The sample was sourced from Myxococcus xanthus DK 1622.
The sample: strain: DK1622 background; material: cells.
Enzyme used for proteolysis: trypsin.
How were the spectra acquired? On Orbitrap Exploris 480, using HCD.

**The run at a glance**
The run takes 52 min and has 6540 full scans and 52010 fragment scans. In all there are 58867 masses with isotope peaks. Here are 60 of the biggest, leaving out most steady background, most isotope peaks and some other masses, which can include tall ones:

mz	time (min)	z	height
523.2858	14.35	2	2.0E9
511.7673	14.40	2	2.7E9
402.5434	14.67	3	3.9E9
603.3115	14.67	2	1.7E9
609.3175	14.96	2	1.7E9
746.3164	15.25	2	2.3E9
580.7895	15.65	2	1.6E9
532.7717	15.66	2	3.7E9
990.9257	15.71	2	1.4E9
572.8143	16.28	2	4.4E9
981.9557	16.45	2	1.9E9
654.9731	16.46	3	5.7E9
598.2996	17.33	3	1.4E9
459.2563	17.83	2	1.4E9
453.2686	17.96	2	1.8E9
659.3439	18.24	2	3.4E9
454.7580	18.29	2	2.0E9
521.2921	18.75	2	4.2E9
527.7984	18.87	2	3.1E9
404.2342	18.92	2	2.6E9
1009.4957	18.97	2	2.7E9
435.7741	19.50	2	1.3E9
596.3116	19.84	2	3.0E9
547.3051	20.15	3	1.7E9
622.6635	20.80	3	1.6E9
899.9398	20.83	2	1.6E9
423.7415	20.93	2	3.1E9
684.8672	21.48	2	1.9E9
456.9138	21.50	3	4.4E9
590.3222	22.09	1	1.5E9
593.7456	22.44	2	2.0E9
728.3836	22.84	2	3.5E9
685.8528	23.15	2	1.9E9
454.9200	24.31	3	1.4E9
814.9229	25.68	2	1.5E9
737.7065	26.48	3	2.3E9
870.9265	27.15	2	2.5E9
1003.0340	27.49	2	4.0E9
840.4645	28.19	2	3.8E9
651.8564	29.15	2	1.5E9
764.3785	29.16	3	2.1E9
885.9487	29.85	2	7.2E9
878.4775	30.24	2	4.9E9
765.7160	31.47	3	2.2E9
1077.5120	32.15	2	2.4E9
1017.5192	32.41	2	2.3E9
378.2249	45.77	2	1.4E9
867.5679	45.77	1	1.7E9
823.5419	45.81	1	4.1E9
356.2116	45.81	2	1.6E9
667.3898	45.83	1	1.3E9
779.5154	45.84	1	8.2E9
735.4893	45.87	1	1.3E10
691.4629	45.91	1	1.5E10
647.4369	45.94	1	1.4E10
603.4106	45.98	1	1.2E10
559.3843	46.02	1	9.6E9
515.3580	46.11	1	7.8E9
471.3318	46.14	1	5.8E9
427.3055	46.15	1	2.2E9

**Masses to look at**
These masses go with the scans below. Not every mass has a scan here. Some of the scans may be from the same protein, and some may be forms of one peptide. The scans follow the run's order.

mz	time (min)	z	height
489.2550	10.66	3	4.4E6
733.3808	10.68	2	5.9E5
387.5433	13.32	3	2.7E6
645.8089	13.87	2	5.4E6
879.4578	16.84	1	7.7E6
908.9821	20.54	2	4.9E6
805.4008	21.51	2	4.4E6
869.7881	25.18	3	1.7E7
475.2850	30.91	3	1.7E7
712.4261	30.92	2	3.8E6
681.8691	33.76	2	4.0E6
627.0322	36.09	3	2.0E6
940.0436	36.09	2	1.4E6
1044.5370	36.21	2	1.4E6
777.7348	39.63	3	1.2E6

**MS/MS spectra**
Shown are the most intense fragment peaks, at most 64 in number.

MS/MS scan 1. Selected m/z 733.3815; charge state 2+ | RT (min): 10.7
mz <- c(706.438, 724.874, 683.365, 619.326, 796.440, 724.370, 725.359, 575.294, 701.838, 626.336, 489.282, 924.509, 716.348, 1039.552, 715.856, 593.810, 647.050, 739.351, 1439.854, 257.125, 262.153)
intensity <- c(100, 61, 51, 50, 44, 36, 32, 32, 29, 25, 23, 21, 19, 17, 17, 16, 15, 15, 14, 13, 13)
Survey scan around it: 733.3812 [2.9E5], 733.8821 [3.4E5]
Call: EVAQNQLGHQVSR, firm
Protein: DnaK family protein (MXAN_3778, Q1D5W3)
Assignments: 724.87 prec-17^2, 683.37 y6, 619.33 y11^2, 796.44 y7, 724.37 prec-18^2, 575.29 y10-17^2, 626.34 y5, 489.28 y4, 924.51 y8, 593.81 b11-18^2, 262.15 y2

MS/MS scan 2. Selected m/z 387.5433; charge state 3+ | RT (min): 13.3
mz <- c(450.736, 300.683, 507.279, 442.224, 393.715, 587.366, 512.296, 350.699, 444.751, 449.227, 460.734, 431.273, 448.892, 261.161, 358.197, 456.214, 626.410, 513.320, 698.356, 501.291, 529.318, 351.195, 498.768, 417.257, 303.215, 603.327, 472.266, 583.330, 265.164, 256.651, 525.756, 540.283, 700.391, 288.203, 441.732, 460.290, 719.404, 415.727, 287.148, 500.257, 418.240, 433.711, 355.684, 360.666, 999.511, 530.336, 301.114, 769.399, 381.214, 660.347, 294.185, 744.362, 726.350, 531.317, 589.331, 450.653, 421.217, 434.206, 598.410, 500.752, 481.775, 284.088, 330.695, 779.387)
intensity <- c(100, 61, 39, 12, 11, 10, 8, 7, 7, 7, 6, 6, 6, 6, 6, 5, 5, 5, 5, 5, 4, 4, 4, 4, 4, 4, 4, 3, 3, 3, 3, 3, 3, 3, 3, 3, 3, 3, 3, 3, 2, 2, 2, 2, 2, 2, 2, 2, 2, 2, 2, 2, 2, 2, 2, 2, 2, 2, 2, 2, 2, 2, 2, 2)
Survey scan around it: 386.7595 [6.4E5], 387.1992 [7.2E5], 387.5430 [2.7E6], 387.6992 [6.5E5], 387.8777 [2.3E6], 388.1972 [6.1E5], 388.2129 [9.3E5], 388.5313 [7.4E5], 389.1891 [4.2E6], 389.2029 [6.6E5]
Call: FLNADAPTRR, firm
Protein: DnaK family protein (MXAN_3778, Q1D5W3)
Assignments: 450.74 y8^2, 300.68 y5^2, 507.28 y9^2, 442.22 y8-17^2, 393.72 y7^2, 512.30 y4-17, 261.16 b2, 358.20 y6^2, 698.36 y6-17, 529.32 y4, 498.77 y9-17^2, 583.33 y5-17, 265.16 y4^2, 256.65 y4-17^2, 441.73 y8-18^2, 301.11 internal NAD, 769.40 y7-17

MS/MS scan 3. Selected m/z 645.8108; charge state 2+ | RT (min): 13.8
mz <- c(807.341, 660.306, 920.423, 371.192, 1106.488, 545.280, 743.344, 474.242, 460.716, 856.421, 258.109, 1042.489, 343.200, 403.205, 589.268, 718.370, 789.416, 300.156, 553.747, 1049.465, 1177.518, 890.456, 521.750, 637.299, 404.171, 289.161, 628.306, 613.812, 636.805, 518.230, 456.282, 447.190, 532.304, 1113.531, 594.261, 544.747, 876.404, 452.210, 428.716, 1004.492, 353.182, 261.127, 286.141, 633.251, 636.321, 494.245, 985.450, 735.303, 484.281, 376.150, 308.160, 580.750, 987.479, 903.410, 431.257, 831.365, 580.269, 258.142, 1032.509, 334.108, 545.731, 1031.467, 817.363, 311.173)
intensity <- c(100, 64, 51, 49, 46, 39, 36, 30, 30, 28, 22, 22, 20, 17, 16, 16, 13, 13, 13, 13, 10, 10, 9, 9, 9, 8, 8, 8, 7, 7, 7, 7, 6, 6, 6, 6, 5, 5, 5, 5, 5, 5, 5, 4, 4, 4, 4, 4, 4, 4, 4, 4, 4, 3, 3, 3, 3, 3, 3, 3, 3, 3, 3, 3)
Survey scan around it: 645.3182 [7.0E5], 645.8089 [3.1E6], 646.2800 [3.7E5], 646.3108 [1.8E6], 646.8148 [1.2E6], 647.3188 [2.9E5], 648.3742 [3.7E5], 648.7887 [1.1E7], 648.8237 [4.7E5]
Call: LAGEIM[+15.9949]DAANNR, firm
Protein: Small ribosomal subunit protein uS7 (rpsG, Q1D778)
Assignments: 807.34 y7, 660.31 y6, 920.42 y8, 371.19 b4, 1106.49 y10, 545.28 y5, 743.34 y7-64, 474.24 y4, 460.72 y8^2, 856.42 y8-64, 258.11 internal AGE, 1042.49 y10-64, 343.20 a4, 403.21 y3, 589.27 y11^2, 300.16 internal GEI, 553.75 y10^2, 1049.47 y9, 1177.52 y11, 521.75 y10-64^2, 637.30 prec-17^2, 404.17 y7^2, 289.16 y2, 613.81 prec-64^2, 636.81 prec-18^2, 456.28 a5, 447.19 internal GEIM[+15.9949], 1113.53 y11-64, 544.75 y10-18^2, 428.72 y8-64^2, 353.18 b4-18, 261.13 internal IM[+15.9949], 484.28 b5, 376.15 internal IM[+15.9949]D, 580.75 y11-17^2, 334.11 internal M[+15.9949]DA, 1031.47 y9-18

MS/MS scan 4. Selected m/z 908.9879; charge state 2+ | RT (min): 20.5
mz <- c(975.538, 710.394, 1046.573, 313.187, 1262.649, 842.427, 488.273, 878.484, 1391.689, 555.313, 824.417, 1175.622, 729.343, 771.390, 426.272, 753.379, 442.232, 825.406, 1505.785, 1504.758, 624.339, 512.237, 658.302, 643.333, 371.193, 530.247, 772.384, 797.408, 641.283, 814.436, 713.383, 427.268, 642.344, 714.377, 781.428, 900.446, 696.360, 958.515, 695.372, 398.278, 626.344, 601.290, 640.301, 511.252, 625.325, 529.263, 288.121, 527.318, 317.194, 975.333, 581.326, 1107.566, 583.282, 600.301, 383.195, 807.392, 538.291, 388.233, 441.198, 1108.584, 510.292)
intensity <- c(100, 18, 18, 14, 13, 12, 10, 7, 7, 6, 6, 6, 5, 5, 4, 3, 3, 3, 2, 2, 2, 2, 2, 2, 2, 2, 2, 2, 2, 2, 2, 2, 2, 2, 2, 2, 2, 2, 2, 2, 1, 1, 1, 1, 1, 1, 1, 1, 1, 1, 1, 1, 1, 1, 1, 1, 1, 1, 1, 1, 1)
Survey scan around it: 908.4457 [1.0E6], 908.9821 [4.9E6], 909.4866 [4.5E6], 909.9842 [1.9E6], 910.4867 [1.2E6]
Call: LAQLESEAPPAPGPAAAAR, good
Protein: DnaK family protein (MXAN_3778, Q1D5W3)
Assignments: 975.54 y11, 710.39 y8, 1046.57 y12, 313.19 b3, 1262.65 y14, 842.43 b8, 488.27 y11^2, 878.48 y10, 1391.69 y15, 555.31 b5, 824.42 b8-18, 1175.62 y13, 771.39 b7, 426.27 b4, 753.38 b7-18, 442.23 internal AQLE, 825.41 b8-17, 1504.76 y16, 624.34 b6-18, 371.19 internal QLE, 814.44 a8, 642.34 b6, 781.43 y9, 958.52 y11-17, 398.28 a4, 625.33 b6-17, 288.12 internal SEA, 527.32 a5, 317.19 y3, 1107.57 b11, 538.29 b5-17, 388.23 y4

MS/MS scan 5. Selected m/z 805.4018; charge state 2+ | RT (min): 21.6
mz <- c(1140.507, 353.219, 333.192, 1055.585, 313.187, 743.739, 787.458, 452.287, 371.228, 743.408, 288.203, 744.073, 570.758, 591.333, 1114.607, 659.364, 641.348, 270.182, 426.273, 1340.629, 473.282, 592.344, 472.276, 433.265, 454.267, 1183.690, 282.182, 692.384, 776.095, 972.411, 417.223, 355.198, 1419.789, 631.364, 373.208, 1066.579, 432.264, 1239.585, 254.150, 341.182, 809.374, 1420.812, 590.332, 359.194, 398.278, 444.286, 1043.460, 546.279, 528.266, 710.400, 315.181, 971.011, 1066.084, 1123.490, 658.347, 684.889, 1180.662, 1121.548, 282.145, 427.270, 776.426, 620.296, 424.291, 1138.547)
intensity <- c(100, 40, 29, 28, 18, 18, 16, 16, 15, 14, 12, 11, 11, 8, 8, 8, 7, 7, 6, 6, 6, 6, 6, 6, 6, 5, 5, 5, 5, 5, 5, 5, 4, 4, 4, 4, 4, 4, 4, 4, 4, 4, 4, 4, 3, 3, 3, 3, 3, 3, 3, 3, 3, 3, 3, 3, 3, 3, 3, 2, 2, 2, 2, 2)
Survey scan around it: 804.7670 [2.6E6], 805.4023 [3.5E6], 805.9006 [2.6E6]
Call: AVVTVPAYYNDNQR, good
Protein: DnaK family protein (MXAN_3778, Q1D5W3)
Assignments: 1140.51 y9, 353.22 b4-18, 452.29 b5-18, 371.23 b4, 570.76 y9^2, 270.18 b3, 1340.63 y11, 972.41 y7, 417.22 y3, 1239.59 y10, 1043.46 y8, 1123.49 y9-17, 620.30 y10^2

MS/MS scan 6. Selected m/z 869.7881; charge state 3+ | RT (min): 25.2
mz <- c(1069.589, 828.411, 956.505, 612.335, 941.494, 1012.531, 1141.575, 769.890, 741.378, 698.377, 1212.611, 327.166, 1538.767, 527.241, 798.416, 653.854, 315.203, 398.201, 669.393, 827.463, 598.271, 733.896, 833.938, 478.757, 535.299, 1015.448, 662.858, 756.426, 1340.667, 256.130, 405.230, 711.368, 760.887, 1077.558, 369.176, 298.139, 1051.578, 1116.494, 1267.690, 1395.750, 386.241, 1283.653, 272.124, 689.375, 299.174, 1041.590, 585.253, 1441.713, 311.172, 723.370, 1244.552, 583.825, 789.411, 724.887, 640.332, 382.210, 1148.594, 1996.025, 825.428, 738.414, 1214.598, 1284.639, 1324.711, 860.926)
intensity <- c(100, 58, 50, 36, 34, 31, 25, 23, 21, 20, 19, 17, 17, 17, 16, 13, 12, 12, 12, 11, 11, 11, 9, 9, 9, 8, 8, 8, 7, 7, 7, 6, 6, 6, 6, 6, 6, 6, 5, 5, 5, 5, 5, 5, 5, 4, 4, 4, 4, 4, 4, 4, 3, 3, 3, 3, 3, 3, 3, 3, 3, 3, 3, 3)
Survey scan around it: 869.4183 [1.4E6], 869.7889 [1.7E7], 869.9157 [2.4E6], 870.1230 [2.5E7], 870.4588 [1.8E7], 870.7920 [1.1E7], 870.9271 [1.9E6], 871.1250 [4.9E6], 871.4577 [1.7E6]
Call: K[+14.0157]AAIEAASAELPTGAAEAISEPEAAPK, tentative; KAAIE[+14.0157]AASAELPTGAAEAISEPEAAPK, speculative
These differ only in where the modification sits.
Protein: PH domain-containing protein (MXAN_6930, Q1CX30)
Assignments under the best match: 1069.59 b11, 828.41 y8, 956.51 b10, 612.34 y6, 941.49 y9, 1012.53 y10, 1141.58 y11, 769.89 y16^2, 741.38 y7, 698.38 b15^2, 1212.61 y12, 327.17 internal PTGA, 1538.77 y16, 798.42 b17^2, 653.85 b14-18^2, 315.20 y3, 398.20 internal PTGAA, 669.39 b7, 827.46 b9, 733.90 b16^2, 833.94 b18^2, 478.76 b10^2, 535.30 b11^2, 662.86 b14^2, 756.43 b8, 1340.67 y14, 256.13 internal PTG, 405.23 b9-18^2, 760.89 y16-18^2, 369.18 internal PEAA, 298.14 internal PEA, 1051.58 b11-18, 1267.69 b13, 1395.75 b15, 386.24 y4, 1283.65 y13, 272.12 internal EAA, 689.38 b15-18^2, 1041.59 a11, 1441.71 y15, 723.37 y7-18, 583.83 b12^2, 789.41 b17-18^2, 724.89 b16-18^2, 1996.03 b21, 825.43 b18-17^2, 738.41 b8-18, 1324.71 b14

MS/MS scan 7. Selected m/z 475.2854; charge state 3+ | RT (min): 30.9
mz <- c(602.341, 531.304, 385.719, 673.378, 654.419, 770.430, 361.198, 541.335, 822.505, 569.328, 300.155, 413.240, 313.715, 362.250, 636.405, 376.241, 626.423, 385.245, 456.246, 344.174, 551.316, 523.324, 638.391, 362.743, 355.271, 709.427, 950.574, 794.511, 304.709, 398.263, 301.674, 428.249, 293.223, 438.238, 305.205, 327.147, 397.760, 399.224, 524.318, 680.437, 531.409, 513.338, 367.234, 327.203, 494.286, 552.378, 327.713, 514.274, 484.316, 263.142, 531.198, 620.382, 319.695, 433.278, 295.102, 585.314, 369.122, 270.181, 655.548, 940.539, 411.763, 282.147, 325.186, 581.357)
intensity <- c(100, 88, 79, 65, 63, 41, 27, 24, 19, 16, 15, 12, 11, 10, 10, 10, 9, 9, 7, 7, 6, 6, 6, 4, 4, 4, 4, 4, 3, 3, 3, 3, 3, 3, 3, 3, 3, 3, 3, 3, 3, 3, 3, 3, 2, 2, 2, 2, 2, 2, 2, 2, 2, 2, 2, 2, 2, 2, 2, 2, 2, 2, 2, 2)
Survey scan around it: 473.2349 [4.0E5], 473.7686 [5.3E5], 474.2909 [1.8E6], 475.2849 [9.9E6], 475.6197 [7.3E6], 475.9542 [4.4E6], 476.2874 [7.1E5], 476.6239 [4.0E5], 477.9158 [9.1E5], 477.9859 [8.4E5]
Call: LKLEGLPAAGLWR, firm
Protein: PH domain-containing protein (MXAN_6930, Q1CX30)
Assignments: 602.34 y5, 531.30 y4, 385.72 y7^2, 673.38 y6, 654.42 b6, 770.43 y7, 361.20 y2, 541.34 b5, 822.51 b8, 300.16 internal LEG, 413.24 internal LEGL, 636.41 b6-18, 376.24 b7^2, 626.42 a6, 344.17 y2-17, 523.32 b5-18, 355.27 b3, 950.57 b10, 794.51 a8, 301.67 y5^2, 428.25 internal KLEG, 513.34 a5, 367.23 b7-18^2, 327.71 b6^2, 514.27 y4-17, 484.32 b4, 585.31 y5-17, 940.54 y9, 411.76 b8^2, 282.15 internal LEG-18

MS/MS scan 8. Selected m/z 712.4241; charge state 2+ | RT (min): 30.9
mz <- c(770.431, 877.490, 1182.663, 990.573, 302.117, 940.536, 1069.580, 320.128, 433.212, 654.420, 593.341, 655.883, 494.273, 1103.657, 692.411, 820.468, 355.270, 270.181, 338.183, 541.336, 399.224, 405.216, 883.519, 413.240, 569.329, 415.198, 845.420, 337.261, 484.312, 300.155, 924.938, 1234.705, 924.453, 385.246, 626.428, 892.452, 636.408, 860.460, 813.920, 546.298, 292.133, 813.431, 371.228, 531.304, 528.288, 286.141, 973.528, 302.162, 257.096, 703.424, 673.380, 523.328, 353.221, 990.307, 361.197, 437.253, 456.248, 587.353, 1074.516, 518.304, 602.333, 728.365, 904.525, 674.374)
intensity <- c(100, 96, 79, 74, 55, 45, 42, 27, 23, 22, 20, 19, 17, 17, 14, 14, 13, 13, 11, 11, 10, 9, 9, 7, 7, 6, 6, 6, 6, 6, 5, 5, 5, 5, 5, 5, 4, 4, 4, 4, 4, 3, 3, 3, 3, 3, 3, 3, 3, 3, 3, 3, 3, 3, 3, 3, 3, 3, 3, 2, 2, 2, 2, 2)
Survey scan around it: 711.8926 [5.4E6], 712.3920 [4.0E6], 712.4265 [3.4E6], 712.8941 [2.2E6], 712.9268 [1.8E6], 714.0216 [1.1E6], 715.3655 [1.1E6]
The same neutral mass as scan 7, in a different charge state and at about the same time. The peaks in common include that scan's b4, b5, b6, y2, y4, y6, y7 and y9.
Call: LKLEGLPAAGLWR, firm
Protein: PH domain-containing protein (MXAN_6930, Q1CX30)
Assignments: 770.43 y7, 1182.66 y11, 940.54 y9, 1069.58 y10, 654.42 b6, 655.88 y12^2, 355.27 b3, 541.34 b5, 883.52 y8, 413.24 internal LEGL, 337.26 b3-18, 484.31 b4, 300.16 internal LEG, 626.43 a6, 636.41 b6-18, 371.23 internal KLE, 531.30 y4, 703.42 prec-18^2, 673.38 y6, 523.33 b5-18, 353.22 internal LPAA, 361.20 y2
Likely co-fragmented peptide: STMILGQVVGVYR (2+, m/z 711.89): 320.13 b3, 338.18 y2, 433.21 b4, 437.25 y3, 494.27 y4, 546.30 b5, 593.34 y5, 692.41 y6, 820.47 y7, 877.49 y8, 990.57 y9, 1103.66 y10, 1234.71 y11

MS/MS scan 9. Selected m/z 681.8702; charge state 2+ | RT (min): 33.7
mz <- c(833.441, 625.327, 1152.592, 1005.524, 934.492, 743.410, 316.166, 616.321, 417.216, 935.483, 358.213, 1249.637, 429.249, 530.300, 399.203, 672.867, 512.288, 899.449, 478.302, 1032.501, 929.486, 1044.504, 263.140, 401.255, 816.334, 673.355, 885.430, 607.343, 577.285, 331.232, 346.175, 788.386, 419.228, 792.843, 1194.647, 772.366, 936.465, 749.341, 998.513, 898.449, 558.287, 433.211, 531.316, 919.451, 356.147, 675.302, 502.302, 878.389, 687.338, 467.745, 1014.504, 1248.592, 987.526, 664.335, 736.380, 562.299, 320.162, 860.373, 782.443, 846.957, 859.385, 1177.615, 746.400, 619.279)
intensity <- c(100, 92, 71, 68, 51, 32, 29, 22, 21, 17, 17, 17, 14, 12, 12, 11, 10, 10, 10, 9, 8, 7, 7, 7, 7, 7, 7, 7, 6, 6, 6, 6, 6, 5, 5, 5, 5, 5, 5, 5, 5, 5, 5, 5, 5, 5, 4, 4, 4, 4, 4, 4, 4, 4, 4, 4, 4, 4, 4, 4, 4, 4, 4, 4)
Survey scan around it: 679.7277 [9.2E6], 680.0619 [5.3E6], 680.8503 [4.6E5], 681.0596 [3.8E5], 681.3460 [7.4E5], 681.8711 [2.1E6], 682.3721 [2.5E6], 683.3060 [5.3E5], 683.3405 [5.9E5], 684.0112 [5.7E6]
Call: LPFATPEEFLAK, firm
Protein: DnaK family protein (MXAN_3778, Q1D5W3)
Assignments: 833.44 y7, 625.33 y11^2, 1152.59 y10, 1005.52 y9, 934.49 y8, 316.17 internal PFA, 616.32 y11-18^2, 417.22 y7^2, 358.21 b3, 1249.64 y11, 429.25 b4, 530.30 b5, 672.87 prec-18^2, 512.29 b5-18, 478.30 y4, 1032.50 b9, 401.26 a4, 673.36 prec-17^2, 885.43 b8, 607.34 y5, 331.23 y3, 356.15 internal PEE, 502.30 a5, 687.34 internal PEEFLA, 467.75 y8^2, 1014.50 b9-18, 987.53 y9-18, 736.38 y6, 320.16 internal FAT

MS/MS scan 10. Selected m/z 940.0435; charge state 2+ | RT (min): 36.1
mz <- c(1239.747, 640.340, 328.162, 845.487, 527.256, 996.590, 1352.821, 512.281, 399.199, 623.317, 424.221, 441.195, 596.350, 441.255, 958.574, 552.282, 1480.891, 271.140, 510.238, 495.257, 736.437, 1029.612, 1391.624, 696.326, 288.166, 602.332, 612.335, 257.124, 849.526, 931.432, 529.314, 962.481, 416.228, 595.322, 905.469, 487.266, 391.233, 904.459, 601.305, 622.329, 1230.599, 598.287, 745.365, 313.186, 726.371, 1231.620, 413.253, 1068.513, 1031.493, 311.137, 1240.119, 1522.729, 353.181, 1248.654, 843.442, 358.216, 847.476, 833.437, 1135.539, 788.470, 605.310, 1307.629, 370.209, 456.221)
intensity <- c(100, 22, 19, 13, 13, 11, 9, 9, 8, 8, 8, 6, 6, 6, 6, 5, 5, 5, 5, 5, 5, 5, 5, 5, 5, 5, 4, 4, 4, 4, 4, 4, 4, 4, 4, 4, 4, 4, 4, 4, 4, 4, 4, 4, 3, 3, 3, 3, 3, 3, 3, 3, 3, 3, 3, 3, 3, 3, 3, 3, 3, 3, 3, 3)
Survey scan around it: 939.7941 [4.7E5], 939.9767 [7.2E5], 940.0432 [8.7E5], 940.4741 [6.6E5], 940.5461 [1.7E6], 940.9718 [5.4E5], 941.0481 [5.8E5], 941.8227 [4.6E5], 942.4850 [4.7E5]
Call: AQAQQIPLAIGGAGVLFPK, firm
Protein: PH domain-containing protein (MXAN_6930, Q1CX30)
Assignments: 1239.75 y13, 640.34 b6, 328.16 internal QAQ, 845.49 y9, 527.26 b5, 1352.82 y14, 399.20 b4, 623.32 b6-17, 958.57 y10, 1480.89 y15, 271.14 b3, 510.24 b5-17, 1029.61 y11, 257.12 internal QQ, 391.23 y3, 622.33 b6-18, 358.22 internal LFP, 788.47 y8, 370.21 internal QQI, 456.22 internal QAQQ

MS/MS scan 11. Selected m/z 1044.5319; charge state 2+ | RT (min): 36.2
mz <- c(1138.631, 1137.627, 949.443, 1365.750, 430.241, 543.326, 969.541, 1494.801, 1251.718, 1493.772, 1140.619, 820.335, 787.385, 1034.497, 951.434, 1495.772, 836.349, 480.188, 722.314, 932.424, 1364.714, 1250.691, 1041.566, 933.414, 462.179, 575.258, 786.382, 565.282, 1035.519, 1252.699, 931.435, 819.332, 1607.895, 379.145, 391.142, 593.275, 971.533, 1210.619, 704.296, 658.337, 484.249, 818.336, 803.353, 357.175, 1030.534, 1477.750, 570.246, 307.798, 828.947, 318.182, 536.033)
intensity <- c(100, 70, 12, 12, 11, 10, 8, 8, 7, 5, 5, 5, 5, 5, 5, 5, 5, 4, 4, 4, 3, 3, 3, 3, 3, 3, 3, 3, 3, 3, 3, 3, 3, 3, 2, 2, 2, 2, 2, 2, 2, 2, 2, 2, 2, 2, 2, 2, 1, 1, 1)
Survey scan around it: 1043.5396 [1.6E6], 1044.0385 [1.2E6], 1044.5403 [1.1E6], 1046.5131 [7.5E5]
Call: no confident match
Several fragments fit a peptide of similar m/z: AC[+57.0215]FTLENIPAPTLDLPGTR (2+, m/z 1043.54): 379.15 b3, 430.24 y4, 480.19 b4, 543.33 y5, 593.28 b5, 722.31 b6, 949.44 b8, 969.54 y9, 1137.63 y11

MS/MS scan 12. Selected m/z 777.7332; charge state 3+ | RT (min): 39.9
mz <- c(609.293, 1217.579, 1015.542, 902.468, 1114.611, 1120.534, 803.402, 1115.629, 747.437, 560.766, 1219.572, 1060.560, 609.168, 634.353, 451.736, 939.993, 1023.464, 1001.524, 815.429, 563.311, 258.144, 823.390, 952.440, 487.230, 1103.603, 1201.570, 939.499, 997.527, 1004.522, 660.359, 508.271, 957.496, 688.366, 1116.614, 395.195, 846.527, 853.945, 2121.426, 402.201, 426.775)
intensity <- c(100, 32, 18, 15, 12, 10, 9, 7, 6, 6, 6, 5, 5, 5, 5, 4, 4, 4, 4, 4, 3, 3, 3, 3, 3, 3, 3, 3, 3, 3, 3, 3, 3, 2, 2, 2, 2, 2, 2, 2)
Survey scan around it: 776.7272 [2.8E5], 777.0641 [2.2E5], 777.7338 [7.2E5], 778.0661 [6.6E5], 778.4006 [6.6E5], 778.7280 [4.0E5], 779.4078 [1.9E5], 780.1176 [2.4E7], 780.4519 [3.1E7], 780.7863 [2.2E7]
Call: SLKDMLDVLVPPAEVESFGER, good
Protein: PH domain-containing protein (MXAN_6930, Q1CX30)
Assignments: 609.29 y11^2, 1217.58 y11, 1015.54 b9, 902.47 b8, 1114.61 b10, 1120.53 y10, 803.40 b7, 560.77 y10^2, 451.74 b8^2, 1023.46 y9, 823.39 y7, 952.44 y8, 997.53 b9-18, 508.27 b9^2, 688.37 b6, 395.20 internal PPAE, 402.20 b7^2
Likely co-fragmented peptide: EALASADQGADTVEQVIASTLSR (3+, m/z 778.06): 563.31 y5, 634.35 y6, 747.44 y7, 1103.60 y10

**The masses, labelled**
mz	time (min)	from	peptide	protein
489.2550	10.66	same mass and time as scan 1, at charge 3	EVAQNQLGHQVSR	DnaK family protein (Q1D5W3)
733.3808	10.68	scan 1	EVAQNQLGHQVSR	DnaK family protein (Q1D5W3)
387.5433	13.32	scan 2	FLNADAPTRR	DnaK family protein (Q1D5W3)
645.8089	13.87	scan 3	LAGEIM[+15.9949]DAANNR	rpsG
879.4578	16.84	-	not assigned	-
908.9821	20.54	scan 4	LAQLESEAPPAPGPAAAAR	DnaK family protein (Q1D5W3)
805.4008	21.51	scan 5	AVVTVPAYYNDNQR	DnaK family protein (Q1D5W3)
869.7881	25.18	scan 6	K[+14.0157]AAIEAASAELPTGAAEAISEPEAAPK (site uncertain)	PH domain-containing protein (Q1CX30)
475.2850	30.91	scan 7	LKLEGLPAAGLWR	PH domain-containing protein (Q1CX30)
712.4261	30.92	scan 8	LKLEGLPAAGLWR	PH domain-containing protein (Q1CX30)
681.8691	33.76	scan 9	LPFATPEEFLAK	DnaK family protein (Q1D5W3)
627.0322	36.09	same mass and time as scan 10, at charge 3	AQAQQIPLAIGGAGVLFPK	PH domain-containing protein (Q1CX30)
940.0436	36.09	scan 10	AQAQQIPLAIGGAGVLFPK	PH domain-containing protein (Q1CX30)
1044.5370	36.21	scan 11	not assigned	-
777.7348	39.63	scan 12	SLKDMLDVLVPPAEVESFGER	PH domain-containing protein (Q1CX30)

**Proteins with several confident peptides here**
- Scans 1, 2, 4, 5 and 9: 5 peptides of DnaK family protein (MXAN_3778, Q1D5W3). These scans cover residues 15-26, 87-96, 301-327 and 684-702 of its 772 residues.
- Scans 6, 7, 8, 10 and 12: 4 peptides of PH domain-containing protein (MXAN_6930, Q1CX30). These scans cover residues 75-87, 144-164, 260-278 and 309-335 of its 494 residues.